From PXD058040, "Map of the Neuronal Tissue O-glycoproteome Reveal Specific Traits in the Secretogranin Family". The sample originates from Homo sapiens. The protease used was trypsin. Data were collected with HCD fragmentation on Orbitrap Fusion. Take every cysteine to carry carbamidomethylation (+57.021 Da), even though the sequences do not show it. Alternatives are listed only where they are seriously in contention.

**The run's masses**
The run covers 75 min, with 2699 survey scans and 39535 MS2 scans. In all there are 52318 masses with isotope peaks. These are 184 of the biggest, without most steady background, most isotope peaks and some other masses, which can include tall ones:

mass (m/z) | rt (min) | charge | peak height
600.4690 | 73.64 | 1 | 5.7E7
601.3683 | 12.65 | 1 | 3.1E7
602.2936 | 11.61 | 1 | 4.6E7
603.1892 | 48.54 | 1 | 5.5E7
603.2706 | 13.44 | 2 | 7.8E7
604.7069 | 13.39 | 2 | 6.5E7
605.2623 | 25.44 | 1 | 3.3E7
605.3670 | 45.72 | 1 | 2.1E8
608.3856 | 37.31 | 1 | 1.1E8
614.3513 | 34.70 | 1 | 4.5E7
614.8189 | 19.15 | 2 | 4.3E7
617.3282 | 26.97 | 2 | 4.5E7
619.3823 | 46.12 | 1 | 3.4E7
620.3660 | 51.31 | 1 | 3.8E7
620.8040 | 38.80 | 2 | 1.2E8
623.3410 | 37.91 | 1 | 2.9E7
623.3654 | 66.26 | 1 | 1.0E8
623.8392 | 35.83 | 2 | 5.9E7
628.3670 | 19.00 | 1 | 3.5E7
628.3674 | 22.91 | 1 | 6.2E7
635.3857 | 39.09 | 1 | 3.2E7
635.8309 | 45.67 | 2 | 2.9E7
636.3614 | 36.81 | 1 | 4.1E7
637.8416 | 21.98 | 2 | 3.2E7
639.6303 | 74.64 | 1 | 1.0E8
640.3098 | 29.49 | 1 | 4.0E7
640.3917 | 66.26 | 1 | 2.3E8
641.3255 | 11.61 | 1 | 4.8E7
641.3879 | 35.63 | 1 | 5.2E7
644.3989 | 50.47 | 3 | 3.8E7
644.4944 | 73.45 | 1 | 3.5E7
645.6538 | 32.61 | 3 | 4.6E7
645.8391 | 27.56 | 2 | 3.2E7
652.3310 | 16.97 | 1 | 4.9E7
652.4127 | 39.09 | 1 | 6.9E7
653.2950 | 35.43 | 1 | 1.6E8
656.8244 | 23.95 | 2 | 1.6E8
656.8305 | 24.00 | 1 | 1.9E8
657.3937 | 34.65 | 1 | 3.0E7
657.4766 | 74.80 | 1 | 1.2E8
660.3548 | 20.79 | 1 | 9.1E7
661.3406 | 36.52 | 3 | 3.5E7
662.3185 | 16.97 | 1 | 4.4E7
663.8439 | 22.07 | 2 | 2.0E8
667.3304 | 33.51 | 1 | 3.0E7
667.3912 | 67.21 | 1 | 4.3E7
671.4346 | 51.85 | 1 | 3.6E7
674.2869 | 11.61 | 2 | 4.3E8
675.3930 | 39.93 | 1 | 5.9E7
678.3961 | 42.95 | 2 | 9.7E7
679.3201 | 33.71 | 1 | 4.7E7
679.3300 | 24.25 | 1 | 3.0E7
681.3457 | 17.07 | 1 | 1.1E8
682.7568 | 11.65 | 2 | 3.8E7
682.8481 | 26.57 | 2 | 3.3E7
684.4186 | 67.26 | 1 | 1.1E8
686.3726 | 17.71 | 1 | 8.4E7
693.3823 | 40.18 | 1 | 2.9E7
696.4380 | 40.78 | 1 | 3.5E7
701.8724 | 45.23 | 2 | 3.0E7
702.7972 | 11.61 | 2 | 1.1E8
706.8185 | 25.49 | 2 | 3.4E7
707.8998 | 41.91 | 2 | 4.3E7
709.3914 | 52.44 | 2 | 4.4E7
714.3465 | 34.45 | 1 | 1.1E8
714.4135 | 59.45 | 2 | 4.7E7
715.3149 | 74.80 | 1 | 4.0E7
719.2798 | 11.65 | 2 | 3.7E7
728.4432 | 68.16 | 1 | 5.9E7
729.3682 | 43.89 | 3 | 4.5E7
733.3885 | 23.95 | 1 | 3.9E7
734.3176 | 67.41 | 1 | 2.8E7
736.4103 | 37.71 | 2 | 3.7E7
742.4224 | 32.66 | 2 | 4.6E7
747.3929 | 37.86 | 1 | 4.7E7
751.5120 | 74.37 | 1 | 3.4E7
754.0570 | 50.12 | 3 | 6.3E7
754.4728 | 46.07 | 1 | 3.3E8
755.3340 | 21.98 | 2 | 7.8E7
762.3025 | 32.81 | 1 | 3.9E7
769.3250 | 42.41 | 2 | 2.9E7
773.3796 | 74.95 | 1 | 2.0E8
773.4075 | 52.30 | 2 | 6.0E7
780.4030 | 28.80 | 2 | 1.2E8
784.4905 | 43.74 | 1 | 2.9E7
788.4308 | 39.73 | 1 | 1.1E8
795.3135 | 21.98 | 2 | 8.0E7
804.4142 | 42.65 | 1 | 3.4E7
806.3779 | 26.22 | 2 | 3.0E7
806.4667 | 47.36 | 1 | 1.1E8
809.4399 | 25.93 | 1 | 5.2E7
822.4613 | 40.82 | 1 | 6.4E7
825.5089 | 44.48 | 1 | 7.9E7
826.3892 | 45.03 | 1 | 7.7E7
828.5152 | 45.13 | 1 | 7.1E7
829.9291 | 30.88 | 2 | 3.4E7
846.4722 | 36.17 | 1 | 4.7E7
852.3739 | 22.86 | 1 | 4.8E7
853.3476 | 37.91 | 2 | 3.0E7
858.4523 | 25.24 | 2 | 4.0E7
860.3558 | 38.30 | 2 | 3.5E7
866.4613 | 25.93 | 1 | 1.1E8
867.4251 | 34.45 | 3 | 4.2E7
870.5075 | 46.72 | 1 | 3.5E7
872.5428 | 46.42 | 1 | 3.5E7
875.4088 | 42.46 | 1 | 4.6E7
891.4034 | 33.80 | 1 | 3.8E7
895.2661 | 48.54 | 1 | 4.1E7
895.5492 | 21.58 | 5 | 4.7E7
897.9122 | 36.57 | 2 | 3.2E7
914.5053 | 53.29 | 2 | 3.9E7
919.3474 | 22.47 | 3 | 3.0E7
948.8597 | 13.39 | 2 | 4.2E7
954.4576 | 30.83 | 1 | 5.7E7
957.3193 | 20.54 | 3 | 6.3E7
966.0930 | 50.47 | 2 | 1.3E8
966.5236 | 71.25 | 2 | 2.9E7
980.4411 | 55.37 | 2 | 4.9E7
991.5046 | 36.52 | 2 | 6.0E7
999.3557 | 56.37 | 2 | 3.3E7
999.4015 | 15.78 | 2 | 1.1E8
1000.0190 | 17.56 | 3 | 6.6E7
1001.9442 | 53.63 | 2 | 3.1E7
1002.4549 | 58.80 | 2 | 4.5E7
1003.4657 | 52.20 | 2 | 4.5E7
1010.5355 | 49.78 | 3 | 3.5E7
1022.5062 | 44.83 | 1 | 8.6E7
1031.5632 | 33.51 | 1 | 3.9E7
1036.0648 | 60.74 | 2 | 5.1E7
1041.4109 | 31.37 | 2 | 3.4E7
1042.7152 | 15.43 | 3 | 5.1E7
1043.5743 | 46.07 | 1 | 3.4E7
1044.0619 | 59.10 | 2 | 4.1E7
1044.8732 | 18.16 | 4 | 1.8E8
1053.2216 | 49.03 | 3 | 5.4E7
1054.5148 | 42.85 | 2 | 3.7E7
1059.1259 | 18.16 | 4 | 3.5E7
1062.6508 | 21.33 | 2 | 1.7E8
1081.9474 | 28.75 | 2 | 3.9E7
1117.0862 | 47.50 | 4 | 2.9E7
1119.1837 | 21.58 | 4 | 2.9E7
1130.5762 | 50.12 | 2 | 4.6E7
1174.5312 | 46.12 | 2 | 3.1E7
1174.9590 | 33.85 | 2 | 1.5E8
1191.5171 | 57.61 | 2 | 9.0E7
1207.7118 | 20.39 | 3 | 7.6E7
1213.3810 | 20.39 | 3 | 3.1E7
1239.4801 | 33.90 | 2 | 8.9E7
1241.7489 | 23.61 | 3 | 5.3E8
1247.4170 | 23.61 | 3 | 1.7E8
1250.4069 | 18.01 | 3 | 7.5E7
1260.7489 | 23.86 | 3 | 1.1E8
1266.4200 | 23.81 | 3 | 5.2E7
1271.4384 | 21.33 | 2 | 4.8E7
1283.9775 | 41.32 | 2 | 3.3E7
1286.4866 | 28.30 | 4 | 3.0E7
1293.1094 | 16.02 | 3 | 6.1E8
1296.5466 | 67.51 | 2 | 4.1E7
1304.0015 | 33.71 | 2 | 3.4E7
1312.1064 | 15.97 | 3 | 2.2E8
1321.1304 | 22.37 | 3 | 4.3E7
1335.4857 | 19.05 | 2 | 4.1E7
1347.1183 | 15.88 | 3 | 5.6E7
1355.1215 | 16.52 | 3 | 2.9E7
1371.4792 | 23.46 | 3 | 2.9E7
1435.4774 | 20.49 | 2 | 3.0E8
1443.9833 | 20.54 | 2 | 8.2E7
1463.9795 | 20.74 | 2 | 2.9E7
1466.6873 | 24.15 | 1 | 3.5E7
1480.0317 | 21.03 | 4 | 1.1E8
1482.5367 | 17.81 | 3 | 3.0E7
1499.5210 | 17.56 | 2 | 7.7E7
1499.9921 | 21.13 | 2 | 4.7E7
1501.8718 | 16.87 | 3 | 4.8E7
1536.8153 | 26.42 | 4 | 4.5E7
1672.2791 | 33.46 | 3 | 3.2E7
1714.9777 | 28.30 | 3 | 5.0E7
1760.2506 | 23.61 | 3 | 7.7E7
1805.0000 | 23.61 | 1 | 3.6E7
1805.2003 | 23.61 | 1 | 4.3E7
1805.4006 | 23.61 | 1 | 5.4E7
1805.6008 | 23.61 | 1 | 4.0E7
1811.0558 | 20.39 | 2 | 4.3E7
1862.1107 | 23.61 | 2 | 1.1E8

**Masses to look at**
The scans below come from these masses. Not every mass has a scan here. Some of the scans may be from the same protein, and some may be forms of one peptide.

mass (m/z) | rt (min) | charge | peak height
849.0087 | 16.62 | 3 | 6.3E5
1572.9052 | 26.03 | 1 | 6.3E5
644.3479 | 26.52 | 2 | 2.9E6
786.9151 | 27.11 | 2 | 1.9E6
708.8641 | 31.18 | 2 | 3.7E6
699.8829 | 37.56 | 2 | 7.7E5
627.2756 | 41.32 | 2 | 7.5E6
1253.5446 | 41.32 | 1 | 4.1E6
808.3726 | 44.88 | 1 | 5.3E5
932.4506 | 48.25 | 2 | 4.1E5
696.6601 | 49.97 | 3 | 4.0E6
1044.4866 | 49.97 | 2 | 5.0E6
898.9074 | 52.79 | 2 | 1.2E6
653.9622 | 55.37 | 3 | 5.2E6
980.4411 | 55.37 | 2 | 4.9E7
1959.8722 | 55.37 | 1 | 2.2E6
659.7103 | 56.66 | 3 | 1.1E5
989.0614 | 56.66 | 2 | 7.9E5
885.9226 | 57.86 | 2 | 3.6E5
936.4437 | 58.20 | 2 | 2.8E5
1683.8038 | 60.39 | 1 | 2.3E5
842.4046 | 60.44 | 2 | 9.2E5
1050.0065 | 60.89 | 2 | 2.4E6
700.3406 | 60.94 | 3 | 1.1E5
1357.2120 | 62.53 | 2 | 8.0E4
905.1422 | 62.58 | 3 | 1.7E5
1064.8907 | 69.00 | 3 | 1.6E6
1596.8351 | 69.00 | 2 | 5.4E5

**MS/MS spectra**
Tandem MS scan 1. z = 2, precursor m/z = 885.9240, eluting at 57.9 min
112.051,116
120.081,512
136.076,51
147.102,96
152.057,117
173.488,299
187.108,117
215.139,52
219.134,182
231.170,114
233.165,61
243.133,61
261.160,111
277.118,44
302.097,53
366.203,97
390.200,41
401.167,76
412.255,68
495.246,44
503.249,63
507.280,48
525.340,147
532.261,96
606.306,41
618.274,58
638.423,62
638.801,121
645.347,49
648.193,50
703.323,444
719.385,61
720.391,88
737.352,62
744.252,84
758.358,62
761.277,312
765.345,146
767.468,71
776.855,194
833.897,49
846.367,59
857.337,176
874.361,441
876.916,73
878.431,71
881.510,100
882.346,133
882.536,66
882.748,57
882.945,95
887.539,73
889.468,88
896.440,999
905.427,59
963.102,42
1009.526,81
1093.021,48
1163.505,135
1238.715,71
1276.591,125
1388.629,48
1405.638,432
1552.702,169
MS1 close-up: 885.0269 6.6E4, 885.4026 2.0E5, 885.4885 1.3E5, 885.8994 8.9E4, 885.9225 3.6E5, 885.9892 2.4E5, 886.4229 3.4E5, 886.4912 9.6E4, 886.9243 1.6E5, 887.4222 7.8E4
Fragment ions: y2 = 219.134, y3 = 366.203, y4 = 495.246, b2 = 243.133, b7 = 758.358, b8 = 905.427, b10 = 1163.505, b11 = 1276.591, b12 = 1405.638, b13 = 1552.702, a2 = 215.139, p-H2O^2+ = 876.916, internal-LEF = 390.200, imm. F = 120.081
Possible identities:
1. LEGLTDEFEELEFLS - 0.99

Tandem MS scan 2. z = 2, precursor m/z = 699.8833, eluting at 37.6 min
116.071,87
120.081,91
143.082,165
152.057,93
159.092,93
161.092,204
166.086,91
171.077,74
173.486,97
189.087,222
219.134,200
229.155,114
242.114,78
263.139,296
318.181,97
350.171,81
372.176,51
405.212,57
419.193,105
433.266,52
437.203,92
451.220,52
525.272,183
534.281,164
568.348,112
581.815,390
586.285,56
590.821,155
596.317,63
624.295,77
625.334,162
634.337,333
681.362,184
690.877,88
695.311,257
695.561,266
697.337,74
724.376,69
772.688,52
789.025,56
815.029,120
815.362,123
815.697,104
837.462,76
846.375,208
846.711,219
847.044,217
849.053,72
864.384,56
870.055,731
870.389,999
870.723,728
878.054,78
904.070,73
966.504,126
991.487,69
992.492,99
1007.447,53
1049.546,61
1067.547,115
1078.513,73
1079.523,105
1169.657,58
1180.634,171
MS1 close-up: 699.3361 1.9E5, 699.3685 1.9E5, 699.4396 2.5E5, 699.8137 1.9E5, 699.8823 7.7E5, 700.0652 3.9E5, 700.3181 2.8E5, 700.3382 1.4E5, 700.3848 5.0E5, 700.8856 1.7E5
Fragment ions: y2 = 219.134, y4 = 433.266, b5 = 596.317, b6 = 724.376, b7 = 837.462, b8 = 966.504, b9 = 1067.547, b9^2+ = 534.281, b10 = 1180.634, b10^2+ = 590.821, b11^2+ = 634.337, b9-H2O = 1049.546, b9-H2O^2+ = 525.272, b10-H2O^2+ = 581.815, b11-H2O^2+ = 625.334, p-H2O^2+ = 690.877
Possible identities:
1. NREPVQLETLSI - 0.99

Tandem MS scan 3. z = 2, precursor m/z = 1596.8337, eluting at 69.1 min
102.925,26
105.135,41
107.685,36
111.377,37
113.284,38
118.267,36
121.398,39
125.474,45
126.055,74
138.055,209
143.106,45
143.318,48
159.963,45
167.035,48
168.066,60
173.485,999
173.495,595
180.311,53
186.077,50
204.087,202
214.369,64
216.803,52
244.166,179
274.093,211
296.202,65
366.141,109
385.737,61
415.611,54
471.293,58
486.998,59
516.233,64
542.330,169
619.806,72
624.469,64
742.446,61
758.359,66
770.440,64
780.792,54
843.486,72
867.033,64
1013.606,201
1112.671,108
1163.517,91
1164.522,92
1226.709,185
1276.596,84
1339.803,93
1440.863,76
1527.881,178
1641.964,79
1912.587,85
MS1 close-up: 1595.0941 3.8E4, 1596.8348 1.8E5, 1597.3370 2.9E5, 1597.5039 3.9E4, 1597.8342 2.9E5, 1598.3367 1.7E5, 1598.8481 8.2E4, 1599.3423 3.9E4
Relative to scan 1, the neutral mass is about 1421.82 Da heavier. The peaks in common include that scan's b7, b10 and b11.
Fragment ions: y2 = 244.166, y4 = 471.293, y5 = 542.330, y7 = 742.446, y8 = 843.486, y10 = 1013.606, y11 = 1112.671, y12 = 1226.709, y13 = 1339.803, y14 = 1440.863, y15 = 1527.881, b7 = 758.359, b10 = 1163.517, b11 = 1276.596, b10 isotope = 1164.522
Possible identities:
1. LEGLTDEFEELEFLSTINVGLTSIANLPK - 0.99

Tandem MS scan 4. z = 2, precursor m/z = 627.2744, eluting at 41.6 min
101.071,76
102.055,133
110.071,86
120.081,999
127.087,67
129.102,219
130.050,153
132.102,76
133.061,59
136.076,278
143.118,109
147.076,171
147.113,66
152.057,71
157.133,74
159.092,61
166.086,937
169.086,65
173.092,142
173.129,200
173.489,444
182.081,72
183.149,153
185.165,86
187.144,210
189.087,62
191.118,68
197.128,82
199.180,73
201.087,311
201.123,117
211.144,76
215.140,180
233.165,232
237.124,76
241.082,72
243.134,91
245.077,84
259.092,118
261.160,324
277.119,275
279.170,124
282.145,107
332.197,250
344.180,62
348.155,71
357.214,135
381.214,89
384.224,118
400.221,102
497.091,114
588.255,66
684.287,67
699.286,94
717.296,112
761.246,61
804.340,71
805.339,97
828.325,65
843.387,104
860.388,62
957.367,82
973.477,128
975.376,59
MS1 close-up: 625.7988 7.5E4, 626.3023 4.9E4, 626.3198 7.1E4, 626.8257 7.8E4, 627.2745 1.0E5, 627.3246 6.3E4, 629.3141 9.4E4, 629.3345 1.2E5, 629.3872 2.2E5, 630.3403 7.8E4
Fragment ions: y1 = 166.086, y2 = 279.170, b2 = 215.140, b3 = 344.180, b5 = 588.255, b6 = 717.296, b8 = 975.376, y2-H2O = 261.160, b2-H2O = 197.128, b6-H2O = 699.286, b7-H2O = 828.325, b8-H2O = 957.367, a2 = 187.144, imm. E = 102.055, imm. F = 120.081
Possible identities:
1. TLEEDEEELF - 0.99

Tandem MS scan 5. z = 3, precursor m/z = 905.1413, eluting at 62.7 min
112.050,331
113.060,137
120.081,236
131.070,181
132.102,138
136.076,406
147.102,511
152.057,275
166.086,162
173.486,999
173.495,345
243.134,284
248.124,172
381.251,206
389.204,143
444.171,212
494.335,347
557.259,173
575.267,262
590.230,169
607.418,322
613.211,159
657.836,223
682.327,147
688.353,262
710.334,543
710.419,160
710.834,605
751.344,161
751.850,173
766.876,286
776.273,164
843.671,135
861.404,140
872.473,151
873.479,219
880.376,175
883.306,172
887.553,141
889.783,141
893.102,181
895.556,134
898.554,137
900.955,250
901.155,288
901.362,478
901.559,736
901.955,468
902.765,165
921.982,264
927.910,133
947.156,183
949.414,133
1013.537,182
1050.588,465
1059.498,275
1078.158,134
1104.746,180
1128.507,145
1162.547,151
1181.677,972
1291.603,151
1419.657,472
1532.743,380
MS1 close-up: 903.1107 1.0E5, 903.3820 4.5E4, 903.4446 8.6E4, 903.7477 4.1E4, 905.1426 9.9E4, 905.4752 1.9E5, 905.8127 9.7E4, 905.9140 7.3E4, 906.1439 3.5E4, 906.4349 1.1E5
Fragment ions: y1 = 132.102, y3 = 389.204, y5 = 575.267, y6 = 688.353, y8 = 872.473, y11 = 1181.677, b6 = 710.419, b7 = 873.479, b9 = 1162.547, b10 = 1291.603, b12 = 1419.657, b13 = 1532.743, y2-H2O = 243.134, y5-H2O = 557.259, internal-GIPL = 381.251, internal-GEQE = 444.171, internal-PLVAI = 494.335, internal-PLVAII = 607.418, imm. Y = 136.076
Possible identities:
1. LLNQLQYCEEAGIPLVAIIGEQEL - 0.90

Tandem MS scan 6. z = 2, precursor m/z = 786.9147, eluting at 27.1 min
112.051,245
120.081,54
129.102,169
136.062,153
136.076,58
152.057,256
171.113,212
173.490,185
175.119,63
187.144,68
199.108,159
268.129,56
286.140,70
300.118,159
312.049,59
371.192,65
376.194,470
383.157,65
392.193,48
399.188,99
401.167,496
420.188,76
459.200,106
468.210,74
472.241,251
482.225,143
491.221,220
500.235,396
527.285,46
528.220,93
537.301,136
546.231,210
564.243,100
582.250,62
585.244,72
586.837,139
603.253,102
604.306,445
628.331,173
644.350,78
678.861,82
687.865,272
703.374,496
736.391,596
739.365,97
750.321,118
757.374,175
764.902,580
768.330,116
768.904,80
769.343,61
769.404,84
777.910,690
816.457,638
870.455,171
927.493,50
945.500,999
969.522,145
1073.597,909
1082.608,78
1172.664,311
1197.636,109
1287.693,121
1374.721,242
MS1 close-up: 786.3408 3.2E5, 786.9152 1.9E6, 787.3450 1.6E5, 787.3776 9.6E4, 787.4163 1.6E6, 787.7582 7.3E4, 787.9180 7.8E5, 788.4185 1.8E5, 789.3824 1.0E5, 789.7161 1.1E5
Fragment ions: y1 = 175.119, y3 = 376.194, y4 = 491.221, y5 = 604.306, y6 = 703.374, y7 = 816.457, y8 = 945.500, y9 = 1073.597, y9^2+ = 537.301, y10 = 1172.664, y10^2+ = 586.837, y11 = 1287.693, y11^2+ = 644.350, y12 = 1374.721, y12^2+ = 687.865, y13^2+ = 736.391, b2 = 199.108, b3 = 286.140, b4 = 401.167, b5 = 500.235, b6 = 628.331, b7 = 757.374, b8 = 870.455, b9 = 969.522, b10 = 1082.608, b11 = 1197.636, y8-H2O = 927.493, y12-H2O^2+ = 678.861, b3-H2O = 268.129, b4-H2O = 383.157, b5-H2O = 482.225, b7-H2O = 739.365, a2 = 171.113, a5 = 472.241, p-H2O^2+ = 777.910, internal-PSD = 300.118, internal-PSDV = 399.188, internal-PSDVK = 527.285
Possible identities:
1. TPSDVKELVLDNSR - 0.99

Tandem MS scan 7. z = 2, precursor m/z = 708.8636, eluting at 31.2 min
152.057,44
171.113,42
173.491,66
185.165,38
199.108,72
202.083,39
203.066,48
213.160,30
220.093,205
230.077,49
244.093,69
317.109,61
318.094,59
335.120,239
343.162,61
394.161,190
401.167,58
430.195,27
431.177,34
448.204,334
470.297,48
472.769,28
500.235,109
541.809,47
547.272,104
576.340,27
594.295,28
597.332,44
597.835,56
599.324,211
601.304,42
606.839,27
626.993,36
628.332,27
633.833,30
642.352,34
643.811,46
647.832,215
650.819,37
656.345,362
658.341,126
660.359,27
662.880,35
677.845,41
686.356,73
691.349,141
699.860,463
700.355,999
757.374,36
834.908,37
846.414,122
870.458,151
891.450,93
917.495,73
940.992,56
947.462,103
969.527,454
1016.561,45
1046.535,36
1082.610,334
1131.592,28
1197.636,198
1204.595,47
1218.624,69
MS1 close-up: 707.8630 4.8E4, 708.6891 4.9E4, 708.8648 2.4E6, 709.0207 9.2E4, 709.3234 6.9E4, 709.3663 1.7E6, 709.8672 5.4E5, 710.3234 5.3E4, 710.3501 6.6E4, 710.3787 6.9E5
Against scan 6, the neutral mass is about 156.10 Da lighter. Recurring here: that scan's b4, b5, b6, b7, b8, b9, b10 and b11. Moved by the same mass: scan 6's y3 to 220.093 (y2 here), y4 to 335.120 (y3 here), y5 to 448.204 (y4 here), y6 to 547.272 (y5 here), y7 to 660.359 (y6 here).
Fragment ions: y2 = 220.093, y3 = 335.120, y4 = 448.204, y5 = 547.272, y6 = 660.359, y8 = 917.495, y9 = 1016.561, y10 = 1131.592, y11 = 1218.624, y12^2+ = 658.341, b2 = 199.108, b4 = 401.167, b5 = 500.235, b6 = 628.332, b7 = 757.374, b8 = 870.458, b9 = 969.527, b10 = 1082.610, b10^2+ = 541.809, b11 = 1197.636, b11^2+ = 599.324, b12^2+ = 656.345, y2-H2O = 202.083, y2-NH3 = 203.066, y3-H2O = 317.109, y3-NH3 = 318.094, y4-H2O = 430.195, y4-NH3 = 431.177, y6-H2O = 642.352, y11-NH3^2+ = 601.304, b12-NH3^2+ = 647.832, a2 = 171.113, p-H2O^2+ = 699.860, p-NH3^2+ = 700.355, internal-LV-CO = 185.165, internal-LV = 213.160, internal-DN = 230.077, internal-LDN = 343.162, internal-VKEL = 470.297
Possible identities:
1. TPSDVKELVLDNS - 0.99

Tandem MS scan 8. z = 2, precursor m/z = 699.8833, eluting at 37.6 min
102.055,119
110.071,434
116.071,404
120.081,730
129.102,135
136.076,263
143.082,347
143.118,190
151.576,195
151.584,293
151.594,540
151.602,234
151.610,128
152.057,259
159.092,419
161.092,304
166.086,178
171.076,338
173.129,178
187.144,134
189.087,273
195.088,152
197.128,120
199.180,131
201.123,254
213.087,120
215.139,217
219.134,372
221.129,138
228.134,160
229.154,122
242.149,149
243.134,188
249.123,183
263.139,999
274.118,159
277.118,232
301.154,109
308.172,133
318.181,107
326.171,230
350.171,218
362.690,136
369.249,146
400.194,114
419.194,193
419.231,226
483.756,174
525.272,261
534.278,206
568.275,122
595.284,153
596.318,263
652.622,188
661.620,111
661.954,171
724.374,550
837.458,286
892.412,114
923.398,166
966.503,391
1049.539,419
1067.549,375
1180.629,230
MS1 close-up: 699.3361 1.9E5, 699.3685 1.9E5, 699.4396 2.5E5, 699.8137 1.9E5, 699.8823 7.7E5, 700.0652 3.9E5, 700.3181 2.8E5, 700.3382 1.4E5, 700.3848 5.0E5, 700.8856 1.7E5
Same precursor as scan 2 and at about the same time. Recurring here: scan 2's b5, b6, b7, b8, b9, b9^2+, b10 and y2.
Fragment ions: y2 = 219.134, b3 = 400.194, b5 = 596.318, b6 = 724.374, b6^2+ = 362.690, b7 = 837.458, b7^2+ = 419.231, b8 = 966.503, b8^2+ = 483.756, b9 = 1067.549, b9^2+ = 534.278, b10 = 1180.629, y2-H2O = 201.123, b9-H2O = 1049.539, b9-H2O^2+ = 525.272, internal-EPV = 326.171, imm. E = 102.055
Possible identities:
1. NREPVQLETLSI - 0.99

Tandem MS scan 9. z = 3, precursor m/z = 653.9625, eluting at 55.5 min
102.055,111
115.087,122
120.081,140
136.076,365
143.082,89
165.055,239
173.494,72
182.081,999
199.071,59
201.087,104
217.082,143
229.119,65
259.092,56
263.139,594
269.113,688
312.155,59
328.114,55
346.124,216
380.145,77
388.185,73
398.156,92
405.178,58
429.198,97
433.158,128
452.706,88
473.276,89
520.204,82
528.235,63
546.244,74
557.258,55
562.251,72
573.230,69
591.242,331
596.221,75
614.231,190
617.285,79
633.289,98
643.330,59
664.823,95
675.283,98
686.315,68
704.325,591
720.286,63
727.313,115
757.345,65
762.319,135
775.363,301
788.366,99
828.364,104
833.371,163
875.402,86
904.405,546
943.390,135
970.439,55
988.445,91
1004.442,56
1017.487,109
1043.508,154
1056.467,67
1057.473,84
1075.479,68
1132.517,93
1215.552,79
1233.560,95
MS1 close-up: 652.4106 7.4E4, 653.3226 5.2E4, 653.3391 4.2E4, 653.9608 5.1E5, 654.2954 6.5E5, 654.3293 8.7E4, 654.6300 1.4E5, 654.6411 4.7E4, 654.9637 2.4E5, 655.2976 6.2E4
Fragment ions: y1 = 182.081, y2 = 269.113, y3 = 398.156, y5 = 614.231, y6 = 727.313, y7 = 828.364, y8 = 943.390, y9 = 1056.467, b2 = 143.082, b4 = 405.178, b5 = 520.204, b6 = 591.242, b7 = 704.325, b8 = 775.363, b9 = 904.405, b10 = 1017.487, b11 = 1132.517, b12 = 1233.560, y3-H2O = 380.145, y5-H2O = 596.221, b6-H2O = 573.230, b7-H2O = 686.315, b8-H2O = 757.345, b12-H2O = 1215.552, a2 = 115.087, internal-DT-H2O = 199.071, internal-AE = 201.087, internal-DT = 217.082, internal-LD = 229.119, internal-EE = 259.092, internal-SEE-H2O = 328.114, internal-SEE = 346.124, internal-AELD = 429.198, internal-SEES = 433.158, imm. E = 102.055, imm. F = 120.081, imm. Y = 136.076, y9 isotope = 1057.473
Possible identities:
1. AAFDDAIAELDTLSEESY - 0.99

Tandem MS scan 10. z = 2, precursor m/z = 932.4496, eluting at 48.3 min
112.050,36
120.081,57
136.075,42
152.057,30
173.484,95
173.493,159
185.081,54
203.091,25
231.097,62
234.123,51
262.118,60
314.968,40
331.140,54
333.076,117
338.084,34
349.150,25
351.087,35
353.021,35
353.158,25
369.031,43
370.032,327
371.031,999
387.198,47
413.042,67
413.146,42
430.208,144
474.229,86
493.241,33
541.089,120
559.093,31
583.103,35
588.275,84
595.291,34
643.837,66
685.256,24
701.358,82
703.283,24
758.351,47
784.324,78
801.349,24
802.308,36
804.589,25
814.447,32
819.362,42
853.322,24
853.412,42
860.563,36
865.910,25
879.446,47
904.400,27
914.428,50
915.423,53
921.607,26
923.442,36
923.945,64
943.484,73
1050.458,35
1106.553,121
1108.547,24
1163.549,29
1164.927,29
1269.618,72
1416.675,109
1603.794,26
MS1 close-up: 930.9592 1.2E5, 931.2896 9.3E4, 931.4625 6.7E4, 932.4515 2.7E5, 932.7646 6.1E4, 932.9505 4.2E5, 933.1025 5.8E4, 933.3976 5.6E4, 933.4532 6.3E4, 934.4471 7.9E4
Fragment ions: y3 = 387.198, y4 = 474.229, y5 = 588.275, y6 = 701.358, y7 = 814.447, y8 = 943.484, y9 = 1106.553, y10 = 1269.618, y11 = 1416.675, b2 = 262.118, b3 = 349.150, b5 = 595.291, b6 = 758.351, b8 = 1050.458, b9 = 1163.549, b3-H2O = 331.140, b4-H2O = 430.208, b7-NH3 = 904.400, a2 = 234.123, p-H2O^2+ = 923.442, p-NH3^2+ = 923.945, imm. F = 120.081, imm. Y = 136.075
Possible identities:
1. NFSVFYYEILNSPDR - 0.99

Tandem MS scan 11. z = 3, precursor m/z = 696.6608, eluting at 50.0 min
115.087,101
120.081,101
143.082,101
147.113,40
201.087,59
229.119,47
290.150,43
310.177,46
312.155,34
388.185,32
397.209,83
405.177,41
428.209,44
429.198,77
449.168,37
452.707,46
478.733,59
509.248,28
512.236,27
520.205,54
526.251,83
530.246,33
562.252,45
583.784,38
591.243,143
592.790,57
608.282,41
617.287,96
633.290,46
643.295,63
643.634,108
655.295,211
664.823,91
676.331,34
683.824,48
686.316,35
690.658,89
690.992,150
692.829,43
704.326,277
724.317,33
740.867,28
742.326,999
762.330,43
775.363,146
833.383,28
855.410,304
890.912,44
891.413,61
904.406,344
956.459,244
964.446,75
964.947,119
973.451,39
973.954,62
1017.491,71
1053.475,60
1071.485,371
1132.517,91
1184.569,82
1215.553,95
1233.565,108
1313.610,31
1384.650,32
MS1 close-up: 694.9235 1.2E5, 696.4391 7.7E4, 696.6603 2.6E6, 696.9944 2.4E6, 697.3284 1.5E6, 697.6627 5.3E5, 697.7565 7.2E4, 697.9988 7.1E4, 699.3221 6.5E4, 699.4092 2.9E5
Against scan 9, the neutral mass is about 128.09 Da heavier. The peaks in common include scan 9's b5, b6, b7, b8, b9, b10, b11 and b12. Moved by the same mass: that scan's y1 to 310.177 (y2 here), y2 to 397.209 (y3 here), y3 to 526.251 (y4 here), y5 to 742.326 (y6 here), y6 to 855.410 (y7 here).
Fragment ions: y1 = 147.113, y2 = 310.177, y3 = 397.209, y4 = 526.251, y5 = 655.295, y6 = 742.326, y7 = 855.410, y7^2+ = 428.209, y8 = 956.459, y8^2+ = 478.733, y9 = 1071.485, y10 = 1184.569, y10^2+ = 592.790, y11 = 1313.610, y12 = 1384.650, y12^2+ = 692.829, y17^2+ = 973.451, b2 = 143.082, b3 = 290.150, b4 = 405.177, b5 = 520.205, b6 = 591.243, b7 = 704.326, b8 = 775.363, b9 = 904.406, b10 = 1017.491, b11 = 1132.517, b12 = 1233.565, y6-H2O = 724.317, y9-H2O = 1053.475, y10-H2O^2+ = 583.784, y12-H2O^2+ = 683.824, y16-H2O^2+ = 890.912, y17-H2O^2+ = 964.446, b7-H2O = 686.316, b12-H2O = 1215.553, a2 = 115.087, a7 = 676.331, p-H2O^3+ = 690.658, p-NH3^3+ = 690.992, internal-AE = 201.087, internal-LD = 229.119, internal-AELD = 429.198, internal-AFDD = 449.168, imm. F = 120.081, y16-H2O^2+ isotope = 891.413, y17-H2O^2+ isotope = 964.947, y17^2+ isotope = 973.954
Possible identities:
1. AAFDDAIAELDTLSEESYK - 0.99

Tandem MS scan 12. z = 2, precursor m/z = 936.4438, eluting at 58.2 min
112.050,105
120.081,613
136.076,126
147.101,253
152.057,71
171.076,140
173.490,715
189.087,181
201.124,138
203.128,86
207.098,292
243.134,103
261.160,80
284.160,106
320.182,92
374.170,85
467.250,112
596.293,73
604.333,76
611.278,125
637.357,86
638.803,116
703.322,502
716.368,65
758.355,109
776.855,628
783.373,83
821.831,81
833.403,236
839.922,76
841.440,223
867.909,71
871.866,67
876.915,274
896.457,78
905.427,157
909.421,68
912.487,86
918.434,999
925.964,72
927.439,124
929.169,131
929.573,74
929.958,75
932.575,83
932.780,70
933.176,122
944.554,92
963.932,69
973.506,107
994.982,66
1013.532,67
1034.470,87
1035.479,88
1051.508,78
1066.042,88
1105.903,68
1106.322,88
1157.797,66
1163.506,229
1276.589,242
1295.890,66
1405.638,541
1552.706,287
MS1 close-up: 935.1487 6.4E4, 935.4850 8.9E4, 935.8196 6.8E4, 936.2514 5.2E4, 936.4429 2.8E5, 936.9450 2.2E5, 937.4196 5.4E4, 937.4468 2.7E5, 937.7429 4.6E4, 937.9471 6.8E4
Relative to scan 1, the neutral mass is about 101.04 Da heavier. The peaks in common include that scan's b2, b7, b8, b10, b11, b12 and b13. Moved by the same mass: scan 1's y2 to 320.182 (y3 here), y3 to 467.250 (y4 here), y4 to 596.293 (y5 here).
Fragment ions: y2 = 207.098, y3 = 320.182, y4 = 467.250, y5 = 596.293, b2 = 243.134, b7 = 758.355, b8 = 905.427, b9 = 1034.470, b10 = 1163.506, b11 = 1276.589, b12 = 1405.638, b13 = 1552.706, y2-H2O = 189.087, p-H2O^2+ = 927.439, imm. F = 120.081, b9 isotope = 1035.479
Possible identities:
1. LEGLTDEFEELEFLST - 0.99

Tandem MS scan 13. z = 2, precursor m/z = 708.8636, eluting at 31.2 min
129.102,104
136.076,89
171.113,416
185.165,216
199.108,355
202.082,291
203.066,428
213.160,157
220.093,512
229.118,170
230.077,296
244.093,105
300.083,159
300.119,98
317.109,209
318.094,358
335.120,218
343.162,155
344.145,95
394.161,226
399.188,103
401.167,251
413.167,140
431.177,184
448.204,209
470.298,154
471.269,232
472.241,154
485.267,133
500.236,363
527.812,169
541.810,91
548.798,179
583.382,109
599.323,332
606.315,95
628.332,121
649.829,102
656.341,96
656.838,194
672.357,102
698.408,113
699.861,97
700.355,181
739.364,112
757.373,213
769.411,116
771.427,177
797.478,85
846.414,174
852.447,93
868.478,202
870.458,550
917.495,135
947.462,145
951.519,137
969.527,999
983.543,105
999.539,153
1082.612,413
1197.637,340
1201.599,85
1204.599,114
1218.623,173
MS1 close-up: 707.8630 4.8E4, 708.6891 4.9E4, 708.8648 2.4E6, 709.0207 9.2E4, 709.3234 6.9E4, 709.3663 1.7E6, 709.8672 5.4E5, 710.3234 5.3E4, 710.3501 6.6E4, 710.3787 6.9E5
Same precursor as scan 7 and at about the same time. Recurring here: scan 7's b11, b11^2+, b12^2+, y2, y3, y4, y8 and y11.
Fragment ions: y2 = 220.093, y3 = 335.120, y4 = 448.204, y8 = 917.495, y11 = 1218.623, b2 = 199.108, b4 = 401.167, b5 = 500.236, b6 = 628.332, b7 = 757.373, b8 = 870.458, b9 = 969.527, b9^2+ = 485.267, b10 = 1082.612, b10^2+ = 541.810, b11 = 1197.637, b11^2+ = 599.323, b12^2+ = 656.341, y2-H2O = 202.082, y2-NH3 = 203.066, y3-H2O = 317.109, y3-NH3 = 318.094, y4-NH3 = 431.177, y9-NH3 = 999.539, y11-NH3 = 1201.599, y12-NH3^2+ = 649.829, b7-H2O = 739.364, b8-H2O = 852.447, b9-H2O = 951.519, a2 = 171.113, a5 = 472.241, p-H2O^2+ = 699.861, p-NH3^2+ = 700.355, internal-LV-CO = 185.165, internal-LV = 213.160, internal-LD = 229.118, internal-DN = 230.077, internal-PSD = 300.119, internal-LDN = 343.162, internal-PSDV = 399.188, internal-VKEL = 470.298
Possible identities:
1. TPSDVKELVLDNS - 0.99

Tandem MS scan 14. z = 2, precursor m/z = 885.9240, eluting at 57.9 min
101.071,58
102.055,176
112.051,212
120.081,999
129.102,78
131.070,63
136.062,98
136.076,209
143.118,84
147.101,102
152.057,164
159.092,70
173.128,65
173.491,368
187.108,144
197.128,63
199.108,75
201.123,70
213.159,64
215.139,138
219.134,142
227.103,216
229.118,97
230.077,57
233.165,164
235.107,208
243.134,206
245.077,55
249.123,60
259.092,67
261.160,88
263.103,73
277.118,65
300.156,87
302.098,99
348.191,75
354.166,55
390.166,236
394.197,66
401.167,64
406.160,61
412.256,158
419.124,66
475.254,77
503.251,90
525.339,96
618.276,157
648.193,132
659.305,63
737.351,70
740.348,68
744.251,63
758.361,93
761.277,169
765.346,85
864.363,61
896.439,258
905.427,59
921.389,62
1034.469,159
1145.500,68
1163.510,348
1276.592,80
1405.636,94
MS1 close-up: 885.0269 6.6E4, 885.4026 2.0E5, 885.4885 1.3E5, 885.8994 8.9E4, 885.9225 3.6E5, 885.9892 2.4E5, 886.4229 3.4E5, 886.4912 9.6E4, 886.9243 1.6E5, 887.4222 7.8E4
Same precursor as scan 1 and at about the same time. Shared peaks include scan 1's b2, b7, b8, b10, b11, b12 and y2.
Fragment ions: y2 = 219.134, b2 = 243.134, b3 = 300.156, b7 = 758.361, b8 = 905.427, b9 = 1034.469, b10 = 1163.510, b11 = 1276.592, b12 = 1405.636, y2-H2O = 201.123, y3-H2O = 348.191, b7-H2O = 740.348, b10-H2O = 1145.500, a2 = 215.139, internal-EFE = 406.160, imm. E = 102.055, imm. F = 120.081
Possible identities:
1. LEGLTDEFEELEFLS - 0.99

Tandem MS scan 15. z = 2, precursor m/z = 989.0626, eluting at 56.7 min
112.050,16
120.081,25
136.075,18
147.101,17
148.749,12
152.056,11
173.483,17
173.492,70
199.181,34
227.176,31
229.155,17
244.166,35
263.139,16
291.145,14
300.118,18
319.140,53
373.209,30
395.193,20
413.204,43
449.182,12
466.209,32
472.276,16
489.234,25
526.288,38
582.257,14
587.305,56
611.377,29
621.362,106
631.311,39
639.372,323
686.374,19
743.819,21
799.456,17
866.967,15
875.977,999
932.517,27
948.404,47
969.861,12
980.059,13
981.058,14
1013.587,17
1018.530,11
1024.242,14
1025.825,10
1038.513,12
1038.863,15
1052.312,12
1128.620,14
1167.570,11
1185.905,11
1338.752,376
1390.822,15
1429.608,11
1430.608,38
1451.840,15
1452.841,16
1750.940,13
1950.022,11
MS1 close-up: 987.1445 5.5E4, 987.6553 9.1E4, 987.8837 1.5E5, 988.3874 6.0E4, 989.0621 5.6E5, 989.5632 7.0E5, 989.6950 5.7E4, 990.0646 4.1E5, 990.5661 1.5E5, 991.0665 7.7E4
Fragment ions: y2 = 244.166, y3 = 373.209, y4 = 472.276, y5 = 587.305, y6 = 686.374, y7 = 799.456, y9 = 1013.587, y10 = 1128.620, y12 = 1338.752, y13 = 1451.840, y16 = 1750.940, y16^2+ = 875.977, y17^2+ = 932.517, b2 = 227.176, b5 = 526.288, b6 = 639.372, b13 = 1390.822, y16-H2O^2+ = 866.967, a2 = 199.181, a6 = 611.377, p-H2O^2+ = 980.059, internal-PDS = 300.118, internal-LPDS = 413.204, y13 isotope = 1452.841
Possible identities:
1. ILPDSLPLDTLLVDVEPK - 0.99

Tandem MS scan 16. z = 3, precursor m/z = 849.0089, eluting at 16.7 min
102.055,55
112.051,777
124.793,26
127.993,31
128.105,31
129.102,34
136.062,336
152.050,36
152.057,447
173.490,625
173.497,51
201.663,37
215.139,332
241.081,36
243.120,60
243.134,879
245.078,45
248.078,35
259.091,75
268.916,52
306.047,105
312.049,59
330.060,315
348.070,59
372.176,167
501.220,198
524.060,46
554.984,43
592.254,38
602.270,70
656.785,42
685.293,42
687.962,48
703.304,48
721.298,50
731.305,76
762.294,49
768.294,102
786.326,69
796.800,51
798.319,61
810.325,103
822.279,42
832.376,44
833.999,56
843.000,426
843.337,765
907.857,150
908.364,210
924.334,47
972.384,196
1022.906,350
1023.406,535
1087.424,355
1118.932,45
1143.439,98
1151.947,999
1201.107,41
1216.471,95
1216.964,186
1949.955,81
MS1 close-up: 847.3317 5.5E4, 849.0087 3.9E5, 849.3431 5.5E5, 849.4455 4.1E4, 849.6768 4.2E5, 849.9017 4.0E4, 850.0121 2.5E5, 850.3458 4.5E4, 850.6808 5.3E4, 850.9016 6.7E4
Fragment ions: y6 = 798.319, y9^2+ = 592.254, y10^2+ = 656.785, y11^2+ = 721.298, y13^2+ = 843.337, y14^2+ = 907.857, y15^2+ = 972.384, y16^2+ = 1022.906, y17^2+ = 1087.424, y18^2+ = 1151.947, y19^2+ = 1216.471, b2 = 243.134, b3 = 372.176, b4 = 501.220, b5 = 602.270, b6 = 731.305, b13^2+ = 810.325, y1-H2O = 129.102, y7-H2O = 908.364, y18-NH3^2+ = 1143.439, a2 = 215.139, p-H2O^3+ = 843.000, internal-EE-H2O = 241.081, internal-ED = 245.078, internal-EE = 259.091, imm. E = 102.055, y16^2+ isotope = 1023.406, y19^2+ isotope = 1216.964
Possible identities:
1. LEEETEEDEEEKEQDEDEYK - 0.99

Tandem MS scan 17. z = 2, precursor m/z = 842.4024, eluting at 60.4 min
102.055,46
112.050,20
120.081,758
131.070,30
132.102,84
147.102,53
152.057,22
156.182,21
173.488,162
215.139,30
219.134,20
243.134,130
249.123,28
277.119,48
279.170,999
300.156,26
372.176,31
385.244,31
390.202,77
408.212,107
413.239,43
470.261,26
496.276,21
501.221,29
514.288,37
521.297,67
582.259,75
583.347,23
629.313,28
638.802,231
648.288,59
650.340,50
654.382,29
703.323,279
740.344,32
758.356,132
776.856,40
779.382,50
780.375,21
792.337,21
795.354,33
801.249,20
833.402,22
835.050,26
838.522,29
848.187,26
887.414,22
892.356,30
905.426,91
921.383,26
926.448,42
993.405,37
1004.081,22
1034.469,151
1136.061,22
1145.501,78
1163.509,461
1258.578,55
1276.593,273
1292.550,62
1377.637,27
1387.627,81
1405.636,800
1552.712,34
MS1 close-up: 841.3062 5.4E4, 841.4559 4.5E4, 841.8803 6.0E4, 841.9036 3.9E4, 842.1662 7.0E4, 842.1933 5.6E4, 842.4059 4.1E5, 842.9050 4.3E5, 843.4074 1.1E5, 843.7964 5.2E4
Against scan 1, this peptide measures about 87.04 Da lighter. Shared peaks include scan 1's b2, b7, b8, b10, b11, b12 and b13. Moved by the same mass: that scan's y4 to 408.212 (y3 here).
Fragment ions: y1 = 132.102, y2 = 279.170, y3 = 408.212, y4 = 521.297, y5 = 650.340, y6 = 779.382, y7 = 926.448, b2 = 243.134, b3 = 300.156, b4 = 413.239, b5 = 514.288, b6 = 629.313, b7 = 758.356, b8 = 905.426, b9 = 1034.469, b10 = 1163.509, b11 = 1276.593, b12 = 1405.636, b13 = 1552.712, y3-H2O = 390.202, b5-H2O = 496.276, b7-H2O = 740.344, b8-H2O = 887.414, b10-H2O = 1145.501, b11-H2O = 1258.578, b12-H2O = 1387.627, a2 = 215.139, a4 = 385.244, a12 = 1377.637, p-H2O^2+ = 833.402, internal-EF-CO = 249.123, internal-EF = 277.119, internal-EEL = 372.176, internal-EELE = 501.221, imm. E = 102.055, imm. F = 120.081
Possible identities:
1. LEGLTDEFEELEFL - 0.99

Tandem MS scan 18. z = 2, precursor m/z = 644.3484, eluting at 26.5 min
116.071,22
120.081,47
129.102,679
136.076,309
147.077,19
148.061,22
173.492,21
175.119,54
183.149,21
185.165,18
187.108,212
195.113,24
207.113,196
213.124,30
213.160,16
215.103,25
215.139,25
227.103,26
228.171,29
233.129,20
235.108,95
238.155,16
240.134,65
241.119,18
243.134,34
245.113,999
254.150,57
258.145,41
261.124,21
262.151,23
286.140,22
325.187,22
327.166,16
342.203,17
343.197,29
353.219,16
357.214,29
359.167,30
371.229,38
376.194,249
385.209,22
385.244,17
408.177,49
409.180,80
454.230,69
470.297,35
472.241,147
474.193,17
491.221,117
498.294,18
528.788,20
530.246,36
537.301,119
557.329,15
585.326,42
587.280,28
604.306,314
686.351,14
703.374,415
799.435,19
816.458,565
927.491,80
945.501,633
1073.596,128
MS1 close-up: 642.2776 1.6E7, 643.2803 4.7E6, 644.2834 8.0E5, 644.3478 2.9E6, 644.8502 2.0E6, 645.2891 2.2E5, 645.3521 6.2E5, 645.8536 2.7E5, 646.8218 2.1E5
Against scan 6, the neutral mass is about 285.13 Da lighter. The peaks in common include scan 6's y3, y4, y5, y6, y7, y8, y9 and y9^2+. Moved by the same mass: scan 6's b5 to 215.103 (b2 here), b6 to 343.197 (b3 here), b7 to 472.241 (b4 here), b8 to 585.326 (b5 here).
Fragment ions: y1 = 175.119, y2 = 262.151, y3 = 376.194, y4 = 491.221, y5 = 604.306, y6 = 703.374, y7 = 816.458, y8 = 945.501, y9 = 1073.596, y9^2+ = 537.301, b2 = 215.103, b3 = 343.197, b4 = 472.241, b5 = 585.326, y3-NH3 = 359.167, y4-NH3 = 474.193, y5-NH3 = 587.280, y6-NH3 = 686.351, y7-NH3 = 799.435, y8-H2O = 927.491, y9-NH3^2+ = 528.788, b3-H2O = 325.187, b4-H2O = 454.230, a2 = 187.108, a5 = 557.329, internal-LV-CO = 185.165, internal-LV = 213.160, internal-EL-CO = 215.139, internal-VK = 228.171, internal-KE-H2O = 240.134, internal-EL = 243.134, internal-KE = 258.145, internal-ELV = 342.203, internal-KEL-H2O = 353.219, internal-VKE = 357.214, internal-KEL = 371.229, internal-VKEL = 470.297
Possible identities:
1. DVKELVLDNSR - 0.99

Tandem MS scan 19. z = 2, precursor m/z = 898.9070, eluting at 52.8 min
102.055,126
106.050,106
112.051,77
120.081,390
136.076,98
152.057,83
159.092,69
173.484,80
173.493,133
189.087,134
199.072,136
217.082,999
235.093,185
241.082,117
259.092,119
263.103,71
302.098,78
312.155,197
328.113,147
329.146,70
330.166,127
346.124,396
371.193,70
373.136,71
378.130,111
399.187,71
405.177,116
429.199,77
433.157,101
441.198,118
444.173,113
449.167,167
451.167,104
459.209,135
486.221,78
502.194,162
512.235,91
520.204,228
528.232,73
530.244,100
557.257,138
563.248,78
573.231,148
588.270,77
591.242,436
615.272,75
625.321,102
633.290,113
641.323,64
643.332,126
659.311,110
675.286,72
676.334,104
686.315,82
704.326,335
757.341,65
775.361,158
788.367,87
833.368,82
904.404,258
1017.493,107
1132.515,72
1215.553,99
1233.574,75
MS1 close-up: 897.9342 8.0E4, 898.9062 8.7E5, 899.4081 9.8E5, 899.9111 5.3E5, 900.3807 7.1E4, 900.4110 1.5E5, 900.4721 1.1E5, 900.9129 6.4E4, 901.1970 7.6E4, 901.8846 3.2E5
Compared with scan 9, the neutral mass is about 163.07 Da lighter. Recurring here: scan 9's b5, b6, b7, b8, b9, b10, b11 and b12. Moved by the same mass: that scan's y2 to 106.050 (y1 here), y3 to 235.093 (y2 here), y5 to 451.167 (y4 here).
Fragment ions: y1 = 106.050, y2 = 235.093, y4 = 451.167, b4 = 405.177, b5 = 520.204, b6 = 591.242, b7 = 704.326, b8 = 775.361, b9 = 904.404, b10 = 1017.493, b11 = 1132.515, b12 = 1233.574, y2-H2O = 217.082, y3-H2O = 346.124, y4-H2O = 433.157, b5-H2O = 502.194, b6-H2O = 573.231, b7-H2O = 686.315, b12-H2O = 1215.553, a6 = 563.248, a7 = 676.334, internal-EE-H2O = 241.082, internal-EE = 259.092, internal-FD = 263.103, internal-DDA = 302.098, internal-LDT-H2O = 312.155, internal-LDT = 330.166, internal-DAIA = 371.193, internal-FDD = 378.130, internal-AELD = 429.199, internal-AFDD = 449.167, internal-ELDT = 459.209, imm. E = 102.055, imm. F = 120.081
Possible identities:
1. AAFDDAIAELDTLSEES - 0.99

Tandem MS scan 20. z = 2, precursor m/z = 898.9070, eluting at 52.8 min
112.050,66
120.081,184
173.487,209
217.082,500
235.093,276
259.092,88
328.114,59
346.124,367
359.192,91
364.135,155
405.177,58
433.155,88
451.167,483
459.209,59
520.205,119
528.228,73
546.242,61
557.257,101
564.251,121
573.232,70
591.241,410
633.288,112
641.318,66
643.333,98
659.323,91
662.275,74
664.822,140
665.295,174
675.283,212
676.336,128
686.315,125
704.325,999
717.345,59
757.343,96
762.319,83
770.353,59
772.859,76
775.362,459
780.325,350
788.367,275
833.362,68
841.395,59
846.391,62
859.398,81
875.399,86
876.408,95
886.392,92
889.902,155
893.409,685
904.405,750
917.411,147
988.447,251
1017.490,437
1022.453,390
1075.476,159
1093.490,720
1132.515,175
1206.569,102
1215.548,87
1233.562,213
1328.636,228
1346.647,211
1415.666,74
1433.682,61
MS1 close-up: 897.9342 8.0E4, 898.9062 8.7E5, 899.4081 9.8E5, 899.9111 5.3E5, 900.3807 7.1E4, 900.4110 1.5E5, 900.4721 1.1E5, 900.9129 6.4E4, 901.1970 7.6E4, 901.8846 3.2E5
The same precursor as scan 19 and at about the same time. Recurring here: scan 19's b7, b8, b9, b10, b11, b12, y2 and y4.
Fragment ions: y2 = 235.093, y3 = 364.135, y4 = 451.167, y5 = 564.251, y6 = 665.295, y7 = 780.325, y8 = 893.409, y9 = 1022.453, y10 = 1093.490, y11 = 1206.569, b4 = 405.177, b5 = 520.205, b6 = 591.241, b7 = 704.325, b8 = 775.362, b9 = 904.405, b10 = 1017.490, b11 = 1132.515, b12 = 1233.562, b13 = 1346.647, b14 = 1433.682, y2-H2O = 217.082, y3-H2O = 346.124, y4-H2O = 433.155, y5-H2O = 546.242, y7-H2O = 762.319, y8-H2O = 875.399, y10-H2O = 1075.476, b6-H2O = 573.232, b7-H2O = 686.315, b9-H2O = 886.392, b12-H2O = 1215.548, b13-H2O = 1328.636, b14-H2O = 1415.666, a9 = 876.408, p-H2O^2+ = 889.902, internal-EE = 259.092, internal-ELDT = 459.209, imm. F = 120.081
Possible identities:
1. AAFDDAIAELDTLSEES - 0.99

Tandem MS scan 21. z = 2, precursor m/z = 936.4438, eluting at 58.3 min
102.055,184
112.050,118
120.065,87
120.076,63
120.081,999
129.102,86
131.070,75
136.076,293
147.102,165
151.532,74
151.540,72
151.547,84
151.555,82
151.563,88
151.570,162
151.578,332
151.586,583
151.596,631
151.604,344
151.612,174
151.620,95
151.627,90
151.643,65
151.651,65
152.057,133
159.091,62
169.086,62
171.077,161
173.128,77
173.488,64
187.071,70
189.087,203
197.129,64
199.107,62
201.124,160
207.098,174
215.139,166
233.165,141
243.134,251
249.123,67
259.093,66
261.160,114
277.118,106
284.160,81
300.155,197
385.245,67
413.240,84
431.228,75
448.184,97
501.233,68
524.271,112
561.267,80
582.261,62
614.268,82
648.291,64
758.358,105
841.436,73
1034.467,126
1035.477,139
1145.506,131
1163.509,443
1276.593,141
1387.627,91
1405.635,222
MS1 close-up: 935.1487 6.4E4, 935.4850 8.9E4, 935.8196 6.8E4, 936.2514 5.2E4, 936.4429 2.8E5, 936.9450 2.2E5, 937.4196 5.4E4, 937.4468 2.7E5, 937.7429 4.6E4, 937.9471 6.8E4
The same precursor as scan 12 and at about the same time. The peaks in common include that scan's b2, b7, b9, b10, b11, b12 and y2.
Fragment ions: y1 = 120.065, y2 = 207.098, b2 = 243.134, b3 = 300.155, b4 = 413.240, b7 = 758.358, b9 = 1034.467, b10 = 1163.509, b11 = 1276.593, b12 = 1405.635, y1-H2O = 102.055, y2-H2O = 189.087, b10-H2O = 1145.506, b12-H2O = 1387.627, a2 = 215.139, a4 = 385.245, imm. F = 120.081, b9 isotope = 1035.477
Possible identities:
1. LEGLTDEFEELEFLST - 0.99

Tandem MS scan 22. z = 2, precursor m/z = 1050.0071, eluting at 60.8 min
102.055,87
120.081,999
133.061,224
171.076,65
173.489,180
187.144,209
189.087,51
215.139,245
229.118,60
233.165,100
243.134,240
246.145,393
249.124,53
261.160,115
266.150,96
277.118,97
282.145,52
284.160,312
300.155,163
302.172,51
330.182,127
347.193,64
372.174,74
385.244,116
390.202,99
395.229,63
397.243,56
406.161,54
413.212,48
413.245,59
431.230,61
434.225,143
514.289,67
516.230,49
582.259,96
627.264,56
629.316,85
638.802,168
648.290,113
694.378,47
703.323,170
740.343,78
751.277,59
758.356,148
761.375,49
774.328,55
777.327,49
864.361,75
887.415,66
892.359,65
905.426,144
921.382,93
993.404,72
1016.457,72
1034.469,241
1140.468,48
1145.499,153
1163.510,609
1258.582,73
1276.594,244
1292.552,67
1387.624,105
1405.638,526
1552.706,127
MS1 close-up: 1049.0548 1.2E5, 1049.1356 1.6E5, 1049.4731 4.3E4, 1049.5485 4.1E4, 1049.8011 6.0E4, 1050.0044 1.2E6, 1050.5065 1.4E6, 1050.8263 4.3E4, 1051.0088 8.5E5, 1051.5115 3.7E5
Relative to scan 12, the neutral mass is about 227.13 Da heavier. Shared peaks include scan 12's b2, b7, b8, b9, b10, b11, b12 and b13. Moved by the same mass: scan 12's y2 to 434.225 (y4 here), y4 to 694.378 (y6 here).
Fragment ions: y1 = 133.061, y2 = 246.145, y3 = 347.193, y4 = 434.225, y6 = 694.378, b2 = 243.134, b3 = 300.155, b5 = 514.289, b6 = 629.316, b7 = 758.356, b8 = 905.426, b9 = 1034.469, b10 = 1163.510, b11 = 1276.594, b12 = 1405.638, b13 = 1552.706, y2-NH3 = 229.118, b3-H2O = 282.145, b4-H2O = 395.229, b7-H2O = 740.343, b8-H2O = 887.415, b9-H2O = 1016.457, b10-H2O = 1145.499, b11-H2O = 1258.582, b12-H2O = 1387.624, a2 = 215.139, internal-ST-H2O = 171.076, internal-ST = 189.087, internal-FL-CO = 233.165, internal-EF-CO = 249.124, internal-FL = 261.160, internal-EF = 277.118, internal-LST-H2O = 284.160, internal-LST = 302.172, internal-EEL = 372.174, internal-LEF = 390.202, internal-EFE = 406.161, imm. E = 102.055, imm. F = 120.081
Possible identities:
1. LEGLTDEFEELEFLSTIN - 0.98

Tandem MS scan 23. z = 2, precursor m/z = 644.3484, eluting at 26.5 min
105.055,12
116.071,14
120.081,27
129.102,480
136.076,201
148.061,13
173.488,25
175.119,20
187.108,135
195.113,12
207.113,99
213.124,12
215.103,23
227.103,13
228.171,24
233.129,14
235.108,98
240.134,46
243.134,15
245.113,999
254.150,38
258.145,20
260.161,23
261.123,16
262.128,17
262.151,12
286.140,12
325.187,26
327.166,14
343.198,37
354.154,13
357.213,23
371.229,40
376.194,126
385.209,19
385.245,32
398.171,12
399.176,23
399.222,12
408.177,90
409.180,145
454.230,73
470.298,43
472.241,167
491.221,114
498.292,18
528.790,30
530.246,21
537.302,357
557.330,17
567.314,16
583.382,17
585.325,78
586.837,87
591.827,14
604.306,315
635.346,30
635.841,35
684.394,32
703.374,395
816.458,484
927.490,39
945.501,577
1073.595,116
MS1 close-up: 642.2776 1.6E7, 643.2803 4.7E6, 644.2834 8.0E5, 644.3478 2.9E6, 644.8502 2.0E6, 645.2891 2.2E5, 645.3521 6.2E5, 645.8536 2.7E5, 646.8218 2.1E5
The same precursor as scan 18 and at about the same time. The peaks in common include that scan's y3, y4, y5, y6, y7, y8, y9 and y9^2+.
Fragment ions: y1 = 175.119, y2 = 262.151, y3 = 376.194, y4 = 491.221, y5 = 604.306, y6 = 703.374, y7 = 816.458, y8 = 945.501, y9 = 1073.595, y9^2+ = 537.302, y10^2+ = 586.837, b2 = 215.103, b3 = 343.198, b4 = 472.241, b5 = 585.325, b6 = 684.394, y8-H2O = 927.490, y9-NH3^2+ = 528.790, b3-H2O = 325.187, b4-H2O = 454.230, b5-H2O = 567.314, a2 = 187.108, a5 = 557.330, p-H2O^2+ = 635.346, p-NH3^2+ = 635.841, internal-VK = 228.171, internal-KE-H2O = 240.134, internal-EL = 243.134, internal-KE = 258.145, internal-VKE = 357.213, internal-KEL = 371.229, internal-VKEL = 470.298
Possible identities:
1. DVKELVLDNSR - 0.99

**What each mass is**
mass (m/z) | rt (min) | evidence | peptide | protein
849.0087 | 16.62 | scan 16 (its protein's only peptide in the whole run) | LEEETEEDEEEKEQDEDEYK | GPATCH11 (rests on one peptide)
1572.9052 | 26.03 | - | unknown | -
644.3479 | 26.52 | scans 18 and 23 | DVKELVLDNSR | ANP32A
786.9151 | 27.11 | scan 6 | TPSDVKELVLDNSR | ANP32A
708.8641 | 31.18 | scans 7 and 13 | TPSDVKELVLDNS | ANP32A
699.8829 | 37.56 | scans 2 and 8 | NREPVQLETLSI | SNRPD1
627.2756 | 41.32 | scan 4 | TLEEDEEELF | RANBP1
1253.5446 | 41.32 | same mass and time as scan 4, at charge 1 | TLEEDEEELF | RANBP1
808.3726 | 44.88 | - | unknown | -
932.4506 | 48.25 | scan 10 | NFSVFYYEILNSPDR | YWHAE
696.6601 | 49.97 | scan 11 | AAFDDAIAELDTLSEESYK | YWHAE
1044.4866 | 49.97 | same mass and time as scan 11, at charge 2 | AAFDDAIAELDTLSEESYK | YWHAE
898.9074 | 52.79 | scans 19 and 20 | AAFDDAIAELDTLSEES | YWHAE
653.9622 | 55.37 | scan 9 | AAFDDAIAELDTLSEESY | YWHAE
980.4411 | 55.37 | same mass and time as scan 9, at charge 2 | AAFDDAIAELDTLSEESY | YWHAE
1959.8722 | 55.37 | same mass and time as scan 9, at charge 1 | AAFDDAIAELDTLSEESY | YWHAE
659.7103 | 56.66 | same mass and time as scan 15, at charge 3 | ILPDSLPLDTLLVDVEPK | SNRPD1
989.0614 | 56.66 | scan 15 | ILPDSLPLDTLLVDVEPK | SNRPD1
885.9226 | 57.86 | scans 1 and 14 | LEGLTDEFEELEFLS | ANP32A
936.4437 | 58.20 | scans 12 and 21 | LEGLTDEFEELEFLST | ANP32A
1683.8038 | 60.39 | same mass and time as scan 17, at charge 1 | LEGLTDEFEELEFL | ANP32A
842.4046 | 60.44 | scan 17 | LEGLTDEFEELEFL | ANP32A
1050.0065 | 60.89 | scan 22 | LEGLTDEFEELEFLSTIN | ANP32A
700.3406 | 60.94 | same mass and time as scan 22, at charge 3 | LEGLTDEFEELEFLSTIN | ANP32A
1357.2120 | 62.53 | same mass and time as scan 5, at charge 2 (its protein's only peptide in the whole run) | LLNQLQYCEEAGIPLVAIIGEQEL | HARS1 (rests on one peptide)
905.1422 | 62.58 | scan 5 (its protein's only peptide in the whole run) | LLNQLQYCEEAGIPLVAIIGEQEL | HARS1 (rests on one peptide)
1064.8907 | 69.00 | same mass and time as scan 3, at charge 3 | LEGLTDEFEELEFLSTINVGLTSIANLPK | ANP32A
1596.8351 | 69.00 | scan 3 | LEGLTDEFEELEFLSTINVGLTSIANLPK | ANP32A

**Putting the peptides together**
- Scans 1, 3, 6, 7, 12, 13, 14, 17, 18, 21, 22 and 23: 8 peptides of Acidic leucine-rich nuclear phosphoprotein 32 family member A (ANP32A, P39687). These scans cover residues 15-28 and 34-62 of its 249 residues.
- Scans 2, 8 and 15: 2 peptides of Small nuclear ribonucleoprotein Sm D1 (SNRPD1, P62314). These scans cover residues 49-60 and 69-86 of its 119 residues.
- Scans 9, 10, 11, 19 and 20: 4 peptides of 14-3-3 protein epsilon (YWHAE, P62258). These scans cover residues 176-190 and 197-215 of its 255 residues.